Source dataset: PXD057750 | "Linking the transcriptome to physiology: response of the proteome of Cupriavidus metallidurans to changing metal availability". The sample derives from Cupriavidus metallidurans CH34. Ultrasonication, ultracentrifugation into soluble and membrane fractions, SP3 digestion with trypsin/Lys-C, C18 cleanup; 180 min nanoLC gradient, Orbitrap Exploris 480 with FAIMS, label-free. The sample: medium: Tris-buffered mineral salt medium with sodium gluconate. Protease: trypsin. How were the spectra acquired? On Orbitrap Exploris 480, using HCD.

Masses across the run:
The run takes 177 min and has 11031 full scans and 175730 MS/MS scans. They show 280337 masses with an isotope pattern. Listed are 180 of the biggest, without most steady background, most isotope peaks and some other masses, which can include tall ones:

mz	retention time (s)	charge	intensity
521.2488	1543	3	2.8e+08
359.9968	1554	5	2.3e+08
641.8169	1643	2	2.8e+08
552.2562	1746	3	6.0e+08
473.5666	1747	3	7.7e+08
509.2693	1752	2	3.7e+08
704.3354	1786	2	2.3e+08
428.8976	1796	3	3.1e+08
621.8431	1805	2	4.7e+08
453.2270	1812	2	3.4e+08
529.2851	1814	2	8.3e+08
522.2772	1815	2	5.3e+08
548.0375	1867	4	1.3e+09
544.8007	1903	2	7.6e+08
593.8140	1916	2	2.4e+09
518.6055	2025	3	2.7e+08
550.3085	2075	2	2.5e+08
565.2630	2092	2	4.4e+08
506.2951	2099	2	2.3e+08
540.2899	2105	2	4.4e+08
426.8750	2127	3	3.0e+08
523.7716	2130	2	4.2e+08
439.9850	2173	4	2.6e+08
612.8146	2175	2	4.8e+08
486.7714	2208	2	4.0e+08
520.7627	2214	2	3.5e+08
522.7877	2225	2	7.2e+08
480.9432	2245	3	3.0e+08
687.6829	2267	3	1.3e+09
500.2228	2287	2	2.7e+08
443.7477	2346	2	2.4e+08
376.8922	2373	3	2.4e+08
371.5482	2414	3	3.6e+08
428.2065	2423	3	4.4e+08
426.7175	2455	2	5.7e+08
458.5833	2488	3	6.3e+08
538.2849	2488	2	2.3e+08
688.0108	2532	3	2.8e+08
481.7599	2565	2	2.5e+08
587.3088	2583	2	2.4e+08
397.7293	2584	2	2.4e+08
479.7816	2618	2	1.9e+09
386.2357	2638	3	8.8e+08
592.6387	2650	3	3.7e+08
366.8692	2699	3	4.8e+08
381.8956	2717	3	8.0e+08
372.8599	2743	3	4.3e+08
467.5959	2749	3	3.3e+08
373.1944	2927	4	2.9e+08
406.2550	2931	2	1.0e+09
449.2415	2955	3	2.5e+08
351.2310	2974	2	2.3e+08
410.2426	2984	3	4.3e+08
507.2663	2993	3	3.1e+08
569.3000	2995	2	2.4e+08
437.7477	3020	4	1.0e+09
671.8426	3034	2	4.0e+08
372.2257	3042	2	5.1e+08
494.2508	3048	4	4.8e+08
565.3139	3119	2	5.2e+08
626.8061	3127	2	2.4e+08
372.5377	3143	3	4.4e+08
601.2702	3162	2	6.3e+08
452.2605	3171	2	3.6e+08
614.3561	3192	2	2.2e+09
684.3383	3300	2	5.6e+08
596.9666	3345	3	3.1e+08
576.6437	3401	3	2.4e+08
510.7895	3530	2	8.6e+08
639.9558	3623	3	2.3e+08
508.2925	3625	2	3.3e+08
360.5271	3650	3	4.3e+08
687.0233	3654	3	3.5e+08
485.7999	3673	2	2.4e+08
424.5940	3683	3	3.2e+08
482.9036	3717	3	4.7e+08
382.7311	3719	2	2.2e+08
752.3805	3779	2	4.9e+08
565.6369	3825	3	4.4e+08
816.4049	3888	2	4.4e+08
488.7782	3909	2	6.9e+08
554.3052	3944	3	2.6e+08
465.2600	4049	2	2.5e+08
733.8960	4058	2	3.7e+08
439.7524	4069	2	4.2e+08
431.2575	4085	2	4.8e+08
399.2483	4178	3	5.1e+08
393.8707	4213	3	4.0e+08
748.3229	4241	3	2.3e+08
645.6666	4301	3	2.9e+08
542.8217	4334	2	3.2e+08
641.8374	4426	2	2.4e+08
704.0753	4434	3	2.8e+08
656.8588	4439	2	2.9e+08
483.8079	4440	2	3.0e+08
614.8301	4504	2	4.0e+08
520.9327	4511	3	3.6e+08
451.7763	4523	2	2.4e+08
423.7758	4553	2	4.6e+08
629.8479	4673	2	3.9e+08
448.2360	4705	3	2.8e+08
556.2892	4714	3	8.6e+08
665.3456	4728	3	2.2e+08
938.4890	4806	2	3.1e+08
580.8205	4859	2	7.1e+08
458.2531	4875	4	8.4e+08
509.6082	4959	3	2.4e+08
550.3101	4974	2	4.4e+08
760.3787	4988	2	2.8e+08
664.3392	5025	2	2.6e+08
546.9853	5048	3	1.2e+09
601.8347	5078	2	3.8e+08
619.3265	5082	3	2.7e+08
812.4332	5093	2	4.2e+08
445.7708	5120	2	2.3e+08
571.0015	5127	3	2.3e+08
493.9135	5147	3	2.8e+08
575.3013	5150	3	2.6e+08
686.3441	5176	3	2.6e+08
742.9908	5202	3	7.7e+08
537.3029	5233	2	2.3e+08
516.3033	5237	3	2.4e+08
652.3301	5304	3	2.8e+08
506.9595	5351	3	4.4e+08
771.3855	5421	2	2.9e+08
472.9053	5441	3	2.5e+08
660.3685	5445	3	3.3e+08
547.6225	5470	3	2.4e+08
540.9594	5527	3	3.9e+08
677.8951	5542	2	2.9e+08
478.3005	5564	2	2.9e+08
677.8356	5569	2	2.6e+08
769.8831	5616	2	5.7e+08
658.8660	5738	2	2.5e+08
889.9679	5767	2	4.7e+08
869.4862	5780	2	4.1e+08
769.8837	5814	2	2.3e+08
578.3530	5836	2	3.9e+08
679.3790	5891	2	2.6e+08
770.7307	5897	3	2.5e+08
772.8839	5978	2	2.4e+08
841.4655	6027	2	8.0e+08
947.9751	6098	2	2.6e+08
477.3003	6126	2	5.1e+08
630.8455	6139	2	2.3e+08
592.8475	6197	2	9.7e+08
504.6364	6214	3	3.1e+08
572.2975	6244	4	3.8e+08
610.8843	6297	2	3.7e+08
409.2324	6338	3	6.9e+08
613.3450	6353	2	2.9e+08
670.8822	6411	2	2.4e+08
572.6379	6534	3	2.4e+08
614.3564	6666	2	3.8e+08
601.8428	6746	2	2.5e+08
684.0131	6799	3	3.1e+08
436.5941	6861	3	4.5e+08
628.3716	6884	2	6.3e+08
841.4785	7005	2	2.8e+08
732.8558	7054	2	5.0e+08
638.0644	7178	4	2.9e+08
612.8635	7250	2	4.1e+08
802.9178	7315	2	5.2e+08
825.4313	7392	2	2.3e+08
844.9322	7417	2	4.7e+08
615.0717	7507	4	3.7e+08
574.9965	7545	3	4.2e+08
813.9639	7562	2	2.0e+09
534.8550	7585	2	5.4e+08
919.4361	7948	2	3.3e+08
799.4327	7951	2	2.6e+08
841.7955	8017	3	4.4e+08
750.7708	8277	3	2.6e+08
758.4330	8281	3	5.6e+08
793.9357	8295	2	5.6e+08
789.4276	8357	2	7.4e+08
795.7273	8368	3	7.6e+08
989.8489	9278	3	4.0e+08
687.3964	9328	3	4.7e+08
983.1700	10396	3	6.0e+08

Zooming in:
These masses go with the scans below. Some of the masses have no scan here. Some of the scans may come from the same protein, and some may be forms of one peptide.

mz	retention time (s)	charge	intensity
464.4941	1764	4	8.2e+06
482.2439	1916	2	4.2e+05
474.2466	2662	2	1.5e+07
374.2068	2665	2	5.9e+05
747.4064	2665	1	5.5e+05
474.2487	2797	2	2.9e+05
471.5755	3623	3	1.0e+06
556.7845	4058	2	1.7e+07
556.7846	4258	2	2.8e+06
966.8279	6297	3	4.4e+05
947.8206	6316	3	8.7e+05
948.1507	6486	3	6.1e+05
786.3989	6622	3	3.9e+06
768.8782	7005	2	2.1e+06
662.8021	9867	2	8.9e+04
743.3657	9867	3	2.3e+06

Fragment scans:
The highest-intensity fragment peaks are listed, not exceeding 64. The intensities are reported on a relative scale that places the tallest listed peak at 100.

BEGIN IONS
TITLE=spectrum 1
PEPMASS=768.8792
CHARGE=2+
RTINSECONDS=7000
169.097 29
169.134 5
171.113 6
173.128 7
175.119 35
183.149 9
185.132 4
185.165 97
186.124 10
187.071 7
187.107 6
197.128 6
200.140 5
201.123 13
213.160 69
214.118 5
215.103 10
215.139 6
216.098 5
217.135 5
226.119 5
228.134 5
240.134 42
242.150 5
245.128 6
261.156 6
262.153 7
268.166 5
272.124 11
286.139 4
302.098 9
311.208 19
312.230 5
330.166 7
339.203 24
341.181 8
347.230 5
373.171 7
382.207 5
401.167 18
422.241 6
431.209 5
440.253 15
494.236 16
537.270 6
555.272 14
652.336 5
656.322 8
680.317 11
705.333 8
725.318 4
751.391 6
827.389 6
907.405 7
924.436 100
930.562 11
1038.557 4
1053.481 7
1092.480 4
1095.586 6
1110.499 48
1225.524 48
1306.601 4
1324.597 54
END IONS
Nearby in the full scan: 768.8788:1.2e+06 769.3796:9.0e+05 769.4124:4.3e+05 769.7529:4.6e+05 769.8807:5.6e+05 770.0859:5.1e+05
Ranked matches:
1) VIVDGEPFWGFDR, confident, 99%
Peak assignments:
- 175.12: y1
- 494.24: y4
- 680.32: y5
- 827.39: y6
- 924.44: y7
- 1053.48: y8
- 1110.50: y9
- 1225.52: y10
- 1324.60: y11
- 213.16: b2
- 312.23: b3
- 907.41: y7-NH3
- 185.17: a2
- 187.07: GE internal
- 187.11: VD-CO internal
- 215.10: VD internal
- 217.14: PF-CO internal
- 245.13: PF internal
- 272.12: VDG internal
- 302.10: DGE internal
- 401.17: VDGE internal
- 431.21: PFW internal

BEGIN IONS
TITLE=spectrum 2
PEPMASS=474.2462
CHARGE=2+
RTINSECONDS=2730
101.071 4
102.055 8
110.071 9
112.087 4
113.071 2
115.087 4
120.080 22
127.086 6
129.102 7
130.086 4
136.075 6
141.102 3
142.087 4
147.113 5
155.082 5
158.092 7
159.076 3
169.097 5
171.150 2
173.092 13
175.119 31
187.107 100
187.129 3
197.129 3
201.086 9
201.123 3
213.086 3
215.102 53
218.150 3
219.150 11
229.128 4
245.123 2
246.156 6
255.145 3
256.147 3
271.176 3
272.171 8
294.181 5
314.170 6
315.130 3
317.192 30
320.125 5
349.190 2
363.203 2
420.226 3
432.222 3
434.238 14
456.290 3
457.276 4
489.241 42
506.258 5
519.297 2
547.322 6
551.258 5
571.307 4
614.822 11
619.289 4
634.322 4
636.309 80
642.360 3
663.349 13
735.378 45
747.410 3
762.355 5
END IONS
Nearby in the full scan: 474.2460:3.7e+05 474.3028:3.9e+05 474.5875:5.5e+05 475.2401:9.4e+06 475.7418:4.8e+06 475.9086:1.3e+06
Ranked matches:
1) AEIDVAMAK, fairly confident, 90%
Peak assignments:
- 147.11: y1
- 218.15: y2
- 349.19: y3
- 420.23: y4
- 519.30: y5
- 634.32: y6
- 747.41: y7
- 201.09: b2
- 314.17: b3
- 129.10: y1-H2O
- 130.09: y1-NH3
- 201.12: y2-NH3
- 173.09: a2
- 102.06: imm. E
Probable second peptide in the scan: DVVFGDAAR (2+), giving y1 175.12, b2 215.10, y2 246.16, y3 317.19, y4 432.22, y5 489.24, y6 636.31, y7 735.38

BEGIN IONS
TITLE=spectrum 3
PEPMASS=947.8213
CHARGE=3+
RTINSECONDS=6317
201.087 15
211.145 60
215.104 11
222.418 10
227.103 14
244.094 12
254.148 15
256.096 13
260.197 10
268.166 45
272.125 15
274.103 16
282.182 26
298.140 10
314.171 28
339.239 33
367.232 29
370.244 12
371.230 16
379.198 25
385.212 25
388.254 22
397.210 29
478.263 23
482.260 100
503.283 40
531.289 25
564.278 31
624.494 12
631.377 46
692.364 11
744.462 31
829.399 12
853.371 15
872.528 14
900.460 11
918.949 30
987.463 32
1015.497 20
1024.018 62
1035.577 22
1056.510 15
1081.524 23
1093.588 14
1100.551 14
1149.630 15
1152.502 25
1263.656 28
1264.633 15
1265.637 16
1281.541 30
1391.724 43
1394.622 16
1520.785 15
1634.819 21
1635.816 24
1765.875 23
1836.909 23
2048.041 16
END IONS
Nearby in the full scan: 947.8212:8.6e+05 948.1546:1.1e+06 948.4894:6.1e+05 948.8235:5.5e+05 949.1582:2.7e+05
Ranked matches:
1) LAEPLGVDPIAMNEGANNYQIKDQLK, confident, 99%
Peak assignments:
- 260.20: y2
- 388.25: y3
- 503.28: y4
- 631.38: y5
- 744.46: y6
- 872.53: y7
- 1035.58: y8
- 1149.63: y9
- 1263.66: y10
- 1391.72: y12
- 1520.79: y13
- 1634.82: y14
- 1765.88: y15
- 1836.91: y16
- 918.95: y16²⁺
- 1024.02: y18²⁺
- 1081.52: y19²⁺
- 1264.63: y23²⁺
- 314.17: b3
- 370.24: y3-H2O
- 371.23: y3-NH3
- 1015.50: y18-NH3²⁺
- 268.17: PLG internal
- 272.13: GVD internal
- 282.18: PIA internal
- 298.14: AEP internal
- 367.23: PLGV internal
- 385.21: LGVD internal
- 397.21: EPLG internal
- 482.26: PLGVD internal
- 1635.82: y14+i

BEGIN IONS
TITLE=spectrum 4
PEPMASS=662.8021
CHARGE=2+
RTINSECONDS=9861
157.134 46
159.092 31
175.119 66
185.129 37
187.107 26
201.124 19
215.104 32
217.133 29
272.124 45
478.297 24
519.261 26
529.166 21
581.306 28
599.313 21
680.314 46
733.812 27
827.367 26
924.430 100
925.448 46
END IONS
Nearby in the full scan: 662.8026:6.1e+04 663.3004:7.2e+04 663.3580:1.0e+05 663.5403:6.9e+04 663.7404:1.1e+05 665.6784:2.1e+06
Against scan 1, this peptide measures about 212.15 Da lighter. Recurring here: scan 1's y1, y5 and y7.
Ranked matches:
1) VDGEPFWGFDR, confident, 99%
Peak assignments:
- 175.12: y1
- 680.31: y5
- 827.37: y6
- 924.43: y7
- 215.10: b2
- 272.12: b3
- 187.11: a2
- 159.09: imm. W

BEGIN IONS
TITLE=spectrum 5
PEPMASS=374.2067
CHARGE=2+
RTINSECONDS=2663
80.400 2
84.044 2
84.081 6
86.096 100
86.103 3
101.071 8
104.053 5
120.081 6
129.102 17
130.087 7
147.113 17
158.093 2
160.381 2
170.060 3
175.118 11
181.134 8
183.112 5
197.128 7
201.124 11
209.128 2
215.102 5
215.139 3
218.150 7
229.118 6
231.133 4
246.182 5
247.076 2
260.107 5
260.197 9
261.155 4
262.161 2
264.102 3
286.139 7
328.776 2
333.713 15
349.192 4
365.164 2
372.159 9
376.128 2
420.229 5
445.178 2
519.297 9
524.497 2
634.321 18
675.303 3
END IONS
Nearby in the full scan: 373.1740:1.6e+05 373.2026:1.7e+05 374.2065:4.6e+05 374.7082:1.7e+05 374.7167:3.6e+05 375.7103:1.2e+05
Against scan 2, the neutral mass is about 200.08 Da lighter. The peaks in common include scan 2's y1, y2, y3, y4, y5 and y6.
Ranked matches:
1) IDVAMAK, confident, 99%
Peak assignments:
- 147.11: y1
- 218.15: y2
- 349.19: y3
- 420.23: y4
- 519.30: y5
- 634.32: y6
- 229.12: b2
- 129.10: y1-H2O
- 130.09: y1-NH3
- 201.12: a2
- 215.10: DV internal
- 286.14: DVA internal
- 84.08: imm. K-NH3
- 86.10: imm. L/I
- 104.05: imm. M

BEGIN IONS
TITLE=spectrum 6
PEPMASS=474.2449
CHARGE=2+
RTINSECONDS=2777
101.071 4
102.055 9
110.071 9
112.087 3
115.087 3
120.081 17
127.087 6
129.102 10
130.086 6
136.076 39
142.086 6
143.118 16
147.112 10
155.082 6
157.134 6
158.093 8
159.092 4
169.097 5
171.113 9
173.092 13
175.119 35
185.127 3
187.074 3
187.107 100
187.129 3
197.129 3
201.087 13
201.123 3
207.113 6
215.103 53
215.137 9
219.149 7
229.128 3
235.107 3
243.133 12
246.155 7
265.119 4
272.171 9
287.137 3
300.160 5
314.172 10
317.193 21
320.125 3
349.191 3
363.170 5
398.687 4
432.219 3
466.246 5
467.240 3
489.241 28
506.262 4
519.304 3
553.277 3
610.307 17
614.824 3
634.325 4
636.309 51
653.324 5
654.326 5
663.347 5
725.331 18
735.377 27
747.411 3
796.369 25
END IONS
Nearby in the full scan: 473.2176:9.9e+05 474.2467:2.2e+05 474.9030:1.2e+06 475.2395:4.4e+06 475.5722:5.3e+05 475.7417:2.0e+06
Same precursor as scan 2. Shared peaks include that scan's b2, b3, y1, y3, y5, y6 and y7.
Ranked matches:
1) AEIDVAMAK, fairly confident, 90%
Peak assignments:
- 147.11: y1
- 349.19: y3
- 519.30: y5
- 634.33: y6
- 747.41: y7
- 201.09: b2
- 314.17: b3
- 129.10: y1-H2O
- 130.09: y1-NH3
- 201.12: y2-NH3
- 173.09: a2
- 102.06: imm. E

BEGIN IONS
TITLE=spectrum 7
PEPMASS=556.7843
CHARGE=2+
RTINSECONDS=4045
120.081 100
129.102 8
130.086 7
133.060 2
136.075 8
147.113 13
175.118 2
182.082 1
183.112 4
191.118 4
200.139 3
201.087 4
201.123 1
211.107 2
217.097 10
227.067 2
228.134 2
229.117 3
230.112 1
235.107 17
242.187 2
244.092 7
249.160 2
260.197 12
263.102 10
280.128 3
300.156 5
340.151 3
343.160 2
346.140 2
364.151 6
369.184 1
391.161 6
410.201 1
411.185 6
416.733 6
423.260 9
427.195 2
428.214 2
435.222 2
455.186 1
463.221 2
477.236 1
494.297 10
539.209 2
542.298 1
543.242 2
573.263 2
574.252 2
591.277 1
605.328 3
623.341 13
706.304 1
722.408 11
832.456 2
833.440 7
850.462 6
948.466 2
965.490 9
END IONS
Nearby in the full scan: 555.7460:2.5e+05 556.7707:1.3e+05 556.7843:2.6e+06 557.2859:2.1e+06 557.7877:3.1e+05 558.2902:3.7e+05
Ranked matches:
1) FDQVEAYLK, confident, 99%
Peak assignments:
- 147.11: y1
- 260.20: y2
- 423.26: y3
- 494.30: y4
- 623.34: y5
- 722.41: y6
- 850.46: y7
- 965.49: y8
- 263.10: b2
- 391.16: b3
- 129.10: y1-H2O
- 130.09: y1-NH3
- 242.19: y2-H2O
- 605.33: y5-H2O
- 832.46: y7-H2O
- 833.44: y7-NH3
- 416.73: y7-H2O²⁺
- 948.47: y8-NH3
- 235.11: a2
- 200.14: QV-CO internal
- 201.09: EA internal
- 201.12: VE-CO internal
- 211.11: VE-H2O internal
- 228.13: QV internal
- 229.12: VE internal
- 244.09: DQ internal
- 300.16: VEA internal
- 343.16: DQV internal
- 346.14: EAY-H2O internal
- 364.15: EAY internal
- 428.21: QVEA internal
- 463.22: VEAY internal
- 477.24: EAYL internal
- 120.08: imm. F
- 136.08: imm. Y

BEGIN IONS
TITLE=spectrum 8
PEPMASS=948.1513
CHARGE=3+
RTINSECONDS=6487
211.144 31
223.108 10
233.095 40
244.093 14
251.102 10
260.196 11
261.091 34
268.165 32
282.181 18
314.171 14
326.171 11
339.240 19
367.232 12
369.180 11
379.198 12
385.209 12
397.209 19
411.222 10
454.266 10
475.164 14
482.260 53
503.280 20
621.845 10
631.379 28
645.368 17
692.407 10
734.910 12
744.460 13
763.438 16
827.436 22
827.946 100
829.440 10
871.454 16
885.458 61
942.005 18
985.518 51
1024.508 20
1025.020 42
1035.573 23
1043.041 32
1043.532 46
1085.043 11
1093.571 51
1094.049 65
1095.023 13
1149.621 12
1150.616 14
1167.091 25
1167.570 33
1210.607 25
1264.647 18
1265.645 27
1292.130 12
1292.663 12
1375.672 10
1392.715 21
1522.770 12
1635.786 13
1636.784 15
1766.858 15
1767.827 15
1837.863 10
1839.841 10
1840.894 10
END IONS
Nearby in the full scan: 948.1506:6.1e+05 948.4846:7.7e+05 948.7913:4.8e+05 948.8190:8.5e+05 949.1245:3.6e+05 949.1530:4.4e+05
Compared with scan 3, this peptide measures about 0.99 Da heavier. Shared peaks include that scan's b3, y2, y4, y5, y6, y8 and y9. Shifted by that mass: scan 3's y10 to 1264.65, y12 to 1392.72, y14 to 1635.79, y15 to 1766.86, y16 to 1837.86.
Ranked matches:
1) LAEPLGVDPIAMNEGAN[Deamidated]NYQIKDQLK, tentative, 55%
2) LAEPLGVDPIAMNEGANN[Deamidated]YQIKDQLK, tentative, 40%
Peak assignments, assuming the first:
- 260.20: y2
- 503.28: y4
- 631.38: y5
- 744.46: y6
- 1035.57: y8
- 1149.62: y9
- 1264.65: y10
- 1392.72: y12
- 1635.79: y14
- 1766.86: y15
- 1837.86: y16
- 1024.51: y18²⁺
- 314.17: b3
- 411.22: b4
- 1292.13: b24²⁺
- 1375.67: y12-NH3
- 1150.62: y9+i
- 1265.65: y10+i
- 1636.78: y14+i

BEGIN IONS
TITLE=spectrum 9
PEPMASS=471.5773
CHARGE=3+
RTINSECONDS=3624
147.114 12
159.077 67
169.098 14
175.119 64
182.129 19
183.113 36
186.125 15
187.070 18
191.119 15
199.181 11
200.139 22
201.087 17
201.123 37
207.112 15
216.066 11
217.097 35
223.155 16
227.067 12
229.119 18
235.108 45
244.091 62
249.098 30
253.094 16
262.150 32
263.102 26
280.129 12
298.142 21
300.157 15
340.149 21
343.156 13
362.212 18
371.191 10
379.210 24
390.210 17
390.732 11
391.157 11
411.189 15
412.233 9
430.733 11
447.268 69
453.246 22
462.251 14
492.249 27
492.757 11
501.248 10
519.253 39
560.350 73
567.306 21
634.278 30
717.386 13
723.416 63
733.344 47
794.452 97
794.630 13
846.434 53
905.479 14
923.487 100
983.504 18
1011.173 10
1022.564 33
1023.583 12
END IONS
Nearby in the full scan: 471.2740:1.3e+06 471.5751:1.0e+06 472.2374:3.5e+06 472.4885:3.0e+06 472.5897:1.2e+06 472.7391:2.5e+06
Against scan 7, the neutral mass is about 300.16 Da heavier. Shared peaks include scan 7's b2 and b3. Shifted by that mass: scan 7's y1 to 447.27 (y3 here), y2 to 560.35 (y4 here), y3 to 723.42 (y5 here), y4 to 794.45 (y6 here), y5 to 923.49 (y7 here).
Ranked matches:
1) FDQVEAYLK[Carbamidomethyl]SR, fairly confident, 90%
Peak assignments:
- 175.12: y1
- 262.15: y2
- 447.27: y3
- 560.35: y4
- 723.42: y5
- 362.21: y5²⁺
- 794.45: y6
- 923.49: y7
- 462.25: y7²⁺
- 1022.56: y8
- 263.10: b2
- 391.16: b3
- 905.48: y7-H2O
- 453.25: y7-H2O²⁺
- 567.31: y9-NH3²⁺
- 235.11: a2
- 201.09: EA internal
- 201.12: VE-CO internal
- 229.12: VE internal
- 244.09: DQ internal
- 300.16: VEA internal

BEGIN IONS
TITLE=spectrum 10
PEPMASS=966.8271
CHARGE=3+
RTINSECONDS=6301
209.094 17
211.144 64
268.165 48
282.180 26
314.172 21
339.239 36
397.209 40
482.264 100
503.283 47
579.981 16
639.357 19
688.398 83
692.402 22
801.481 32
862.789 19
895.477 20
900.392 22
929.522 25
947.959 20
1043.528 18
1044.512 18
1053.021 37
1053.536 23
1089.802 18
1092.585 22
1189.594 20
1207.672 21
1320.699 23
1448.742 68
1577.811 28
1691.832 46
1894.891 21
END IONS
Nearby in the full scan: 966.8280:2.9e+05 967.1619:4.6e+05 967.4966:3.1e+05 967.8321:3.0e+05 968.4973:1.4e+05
Ranked matches:
1) LAEPLGVDPIAMNEGANNYQIK[Carbamidomethyl]DQLK, tentative, 40%
2) other, tentative, 60%
Peak assignments:
- 503.28: y4
- 688.40: y5
- 801.48: y6
- 1092.59: y8
- 1320.70: y10
- 1448.74: y12
- 1577.81: y13
- 1691.83: y14
- 314.17: b3
- 1043.53: y18-H2O²⁺
- 1189.59: b22-H2O²⁺
- 268.17: PLG internal
- 282.18: PIA internal
- 397.21: EPLG internal
- 482.26: PLGVD internal

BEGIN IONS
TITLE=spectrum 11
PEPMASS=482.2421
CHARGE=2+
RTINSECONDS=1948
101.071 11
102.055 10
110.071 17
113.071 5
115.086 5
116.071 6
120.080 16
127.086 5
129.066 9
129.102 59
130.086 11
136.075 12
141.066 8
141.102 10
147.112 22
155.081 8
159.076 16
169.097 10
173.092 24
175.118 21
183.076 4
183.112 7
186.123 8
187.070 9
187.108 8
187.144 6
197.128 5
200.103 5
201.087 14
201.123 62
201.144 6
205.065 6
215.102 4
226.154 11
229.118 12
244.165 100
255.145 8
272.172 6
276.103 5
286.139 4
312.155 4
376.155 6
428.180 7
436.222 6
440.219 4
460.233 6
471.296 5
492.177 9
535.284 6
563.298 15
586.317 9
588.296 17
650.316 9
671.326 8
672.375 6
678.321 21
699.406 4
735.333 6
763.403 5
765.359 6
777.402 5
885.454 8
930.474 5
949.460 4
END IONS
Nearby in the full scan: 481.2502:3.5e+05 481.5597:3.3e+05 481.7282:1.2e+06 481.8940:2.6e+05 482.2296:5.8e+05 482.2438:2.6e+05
Compared with scan 2, this peptide measures about 15.99 Da heavier. Recurring here: that scan's b2 and y1. Moved by the same mass: scan 2's y4 to 436.22, y6 to 650.32, y7 to 763.40.
Ranked matches:
1) AEIDVAM[Oxidation]AK, confident, 98%
Peak assignments:
- 147.11: y1
- 436.22: y4
- 650.32: y6
- 763.40: y7
- 201.09: b2
- 129.10: y1-H2O
- 130.09: y1-NH3
- 201.12: y2-NH3
- 586.32: y6-CH4SO
- 699.41: y7-CH4SO
- 183.08: b2-H2O
- 173.09: a2
- 286.14: DVA internal
- 102.06: imm. E

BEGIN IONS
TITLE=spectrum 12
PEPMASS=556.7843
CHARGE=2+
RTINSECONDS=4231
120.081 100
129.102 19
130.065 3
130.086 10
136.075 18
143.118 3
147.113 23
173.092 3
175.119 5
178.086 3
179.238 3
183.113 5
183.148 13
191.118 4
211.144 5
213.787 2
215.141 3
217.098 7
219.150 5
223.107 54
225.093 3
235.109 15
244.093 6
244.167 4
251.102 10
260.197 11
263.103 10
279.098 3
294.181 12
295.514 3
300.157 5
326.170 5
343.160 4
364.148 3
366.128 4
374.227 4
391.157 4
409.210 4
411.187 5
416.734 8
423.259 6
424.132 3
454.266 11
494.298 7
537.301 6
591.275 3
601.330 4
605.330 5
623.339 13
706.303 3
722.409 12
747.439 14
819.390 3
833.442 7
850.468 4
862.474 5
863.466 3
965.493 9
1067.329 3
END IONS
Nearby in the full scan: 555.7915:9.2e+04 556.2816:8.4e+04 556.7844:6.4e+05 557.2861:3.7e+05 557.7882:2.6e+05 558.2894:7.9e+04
The same precursor as scan 7, but 3 min later. The peaks in common include scan 7's y1, y2, y3, y4, y5, y6, y7 and y8.
Ranked matches:
1) FDQVEAYLK, confident, 99%
Peak assignments:
- 147.11: y1
- 260.20: y2
- 423.26: y3
- 494.30: y4
- 623.34: y5
- 722.41: y6
- 850.47: y7
- 965.49: y8
- 263.10: b2
- 391.16: b3
- 129.10: y1-H2O
- 130.09: y1-NH3
- 605.33: y5-H2O
- 833.44: y7-NH3
- 416.73: y7-H2O²⁺
- 235.11: a2
- 244.09: DQ internal
- 300.16: VEA internal
- 343.16: DQV internal
- 364.15: EAY internal
- 120.08: imm. F
- 136.08: imm. Y

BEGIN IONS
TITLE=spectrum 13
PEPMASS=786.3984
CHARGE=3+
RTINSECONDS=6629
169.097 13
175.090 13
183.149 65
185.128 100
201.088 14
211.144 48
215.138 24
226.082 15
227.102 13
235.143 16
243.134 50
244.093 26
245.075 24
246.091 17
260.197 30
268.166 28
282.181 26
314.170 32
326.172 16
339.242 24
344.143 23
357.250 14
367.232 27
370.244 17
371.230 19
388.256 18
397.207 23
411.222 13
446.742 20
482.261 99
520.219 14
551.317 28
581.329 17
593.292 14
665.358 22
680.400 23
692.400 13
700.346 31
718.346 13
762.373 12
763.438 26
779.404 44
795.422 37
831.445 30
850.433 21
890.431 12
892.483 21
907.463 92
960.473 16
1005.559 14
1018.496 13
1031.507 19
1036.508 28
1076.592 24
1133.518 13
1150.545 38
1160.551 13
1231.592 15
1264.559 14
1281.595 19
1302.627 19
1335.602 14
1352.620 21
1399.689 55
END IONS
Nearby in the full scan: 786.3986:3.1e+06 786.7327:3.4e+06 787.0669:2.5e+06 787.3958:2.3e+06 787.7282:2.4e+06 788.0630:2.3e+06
Compared with scan 3, this peptide measures about 484.27 Da lighter. Recurring here: that scan's b3, y2 and y3. Moved by the same mass: that scan's y8 to 551.32 (y4 here), y9 to 665.36 (y5 here), y10 to 779.40 (y6 here), y12 to 907.46 (y8 here), y13 to 1036.51 (y9 here).
Ranked matches:
1) LAEPLGVDPIAMNEGANNYQIK, confident, 99%
Peak assignments:
- 260.20: y2
- 388.26: y3
- 551.32: y4
- 665.36: y5
- 779.40: y6
- 850.43: y7
- 907.46: y8
- 1036.51: y9
- 1150.55: y10
- 1281.60: y11
- 1352.62: y12
- 185.13: b2
- 314.17: b3
- 411.22: b4
- 581.33: b6
- 680.40: b7
- 795.42: b8
- 892.48: b9
- 1005.56: b10
- 1076.59: b11
- 370.24: y3-H2O
- 371.23: y3-NH3
- 762.37: y6-NH3
- 890.43: y8-NH3
- 1018.50: y9-H2O
- 1133.52: y10-NH3
- 1264.56: y11-NH3
- 1335.60: y12-NH3
- 183.15: PL-CO internal
- 201.09: AE internal
- 211.14: PL internal
- 226.08: NE-H2O internal
- 227.10: EP internal
- 244.09: NE internal
- 246.09: MN internal
- 268.17: PLG internal
- 282.18: PIA internal
- 326.17: DPI internal
- 367.23: PLGV internal
- 397.21: EPLG internal
- 482.26: PLGVD internal

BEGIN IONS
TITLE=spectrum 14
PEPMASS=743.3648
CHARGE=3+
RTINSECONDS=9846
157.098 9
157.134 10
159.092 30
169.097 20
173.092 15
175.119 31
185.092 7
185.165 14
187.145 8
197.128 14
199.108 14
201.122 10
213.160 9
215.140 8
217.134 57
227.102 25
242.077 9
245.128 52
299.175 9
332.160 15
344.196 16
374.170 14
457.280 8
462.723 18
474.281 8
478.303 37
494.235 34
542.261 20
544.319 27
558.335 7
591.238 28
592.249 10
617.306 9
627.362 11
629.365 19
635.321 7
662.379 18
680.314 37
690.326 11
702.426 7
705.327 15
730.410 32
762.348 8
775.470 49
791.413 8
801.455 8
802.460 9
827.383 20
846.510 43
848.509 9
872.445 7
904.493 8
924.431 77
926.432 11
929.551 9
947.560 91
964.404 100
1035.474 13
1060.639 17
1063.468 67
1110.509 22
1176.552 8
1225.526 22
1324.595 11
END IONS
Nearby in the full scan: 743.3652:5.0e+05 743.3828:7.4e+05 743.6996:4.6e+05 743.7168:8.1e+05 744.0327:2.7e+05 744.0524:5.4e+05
Compared with scan 1, the neutral mass is about 691.33 Da heavier. Recurring here: that scan's y1, y4, y5, y6, y7, y9, y10 and y11. Moved by the same mass: scan 1's b2 to 904.49 (b9 here).
Ranked matches:
1) GVFGSPFVIVDGEPFWGFDR, confident, 99%
Peak assignments:
- 175.12: y1
- 494.24: y4
- 680.31: y5
- 827.38: y6
- 924.43: y7
- 462.72: y7²⁺
- 1110.51: y9
- 1225.53: y10
- 1324.60: y11
- 157.10: b2
- 791.41: b8
- 904.49: b9
- 1035.47: y8-H2O
- 332.16: SPF internal
- 344.20: PFV internal
- 374.17: EPF internal
- 457.28: PFVI internal
- 159.09: imm. W

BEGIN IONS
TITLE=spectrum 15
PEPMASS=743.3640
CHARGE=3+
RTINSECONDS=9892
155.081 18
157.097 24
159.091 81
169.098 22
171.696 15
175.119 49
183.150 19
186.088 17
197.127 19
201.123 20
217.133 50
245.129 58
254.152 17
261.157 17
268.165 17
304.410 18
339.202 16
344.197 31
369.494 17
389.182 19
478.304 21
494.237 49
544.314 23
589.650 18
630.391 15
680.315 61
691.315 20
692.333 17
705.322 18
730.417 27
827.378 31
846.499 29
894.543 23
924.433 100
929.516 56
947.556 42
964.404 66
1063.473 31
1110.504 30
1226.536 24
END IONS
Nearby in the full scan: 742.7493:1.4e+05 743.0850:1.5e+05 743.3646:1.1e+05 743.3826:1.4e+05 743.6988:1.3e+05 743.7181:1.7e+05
Same precursor as scan 14. The peaks in common include that scan's b2, y1, y4, y5, y6, y7 and y9.
Ranked matches:
1) GVFGSPFVIVDGEPFWGFDR, fairly confident, 90%
Peak assignments:
- 175.12: y1
- 494.24: y4
- 680.32: y5
- 827.38: y6
- 924.43: y7
- 1110.50: y9
- 157.10: b2
- 692.33: b7
- 344.20: PFV internal
- 389.18: FGSP internal
- 159.09: imm. W

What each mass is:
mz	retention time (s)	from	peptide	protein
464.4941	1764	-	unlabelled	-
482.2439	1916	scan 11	AEIDVAM[Oxidation]AK	2-hydroxychromene-2-carboxylate isomerase (Q1LS81)
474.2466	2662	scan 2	AEIDVAMAK	2-hydroxychromene-2-carboxylate isomerase (Q1LS81)
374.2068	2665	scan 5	IDVAMAK	2-hydroxychromene-2-carboxylate isomerase (Q1LS81)
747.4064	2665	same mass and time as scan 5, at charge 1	IDVAMAK	2-hydroxychromene-2-carboxylate isomerase (Q1LS81)
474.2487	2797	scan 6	AEIDVAMAK	2-hydroxychromene-2-carboxylate isomerase (Q1LS81)
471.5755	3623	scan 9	FDQVEAYLK[Carbamidomethyl]SR	2-hydroxychromene-2-carboxylate isomerase (Q1LS81)
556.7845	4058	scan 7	FDQVEAYLK	2-hydroxychromene-2-carboxylate isomerase (Q1LS81)
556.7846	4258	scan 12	FDQVEAYLK	2-hydroxychromene-2-carboxylate isomerase (Q1LS81)
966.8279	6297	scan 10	LAEPLGVDPIAMNEGANNYQIK[Carbamidomethyl]DQLK (only a guess)	2-hydroxychromene-2-carboxylate isomerase (Q1LS81), if the peptide is right
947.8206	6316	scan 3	LAEPLGVDPIAMNEGANNYQIKDQLK	2-hydroxychromene-2-carboxylate isomerase (Q1LS81)
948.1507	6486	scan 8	LAEPLGVDPIAMNEGAN[Deamidated]NYQIKDQLK (site uncertain)	2-hydroxychromene-2-carboxylate isomerase (Q1LS81)
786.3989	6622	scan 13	LAEPLGVDPIAMNEGANNYQIK	2-hydroxychromene-2-carboxylate isomerase (Q1LS81)
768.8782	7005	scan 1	VIVDGEPFWGFDR	2-hydroxychromene-2-carboxylate isomerase (Q1LS81)
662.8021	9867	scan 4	VDGEPFWGFDR	2-hydroxychromene-2-carboxylate isomerase (Q1LS81)
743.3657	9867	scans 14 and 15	GVFGSPFVIVDGEPFWGFDR	2-hydroxychromene-2-carboxylate isomerase (Q1LS81)

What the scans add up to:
- Scans 1, 2, 3, 4, 5, 6, 7, 8, 9, 11, 12, 13, 14 and 15: 9 peptides of 2-hydroxychromene-2-carboxylate isomerase (Rmet_0109, Q1LS81). These scans cover residues 134-199 of its 219 residues. Scan 10 may belong here too.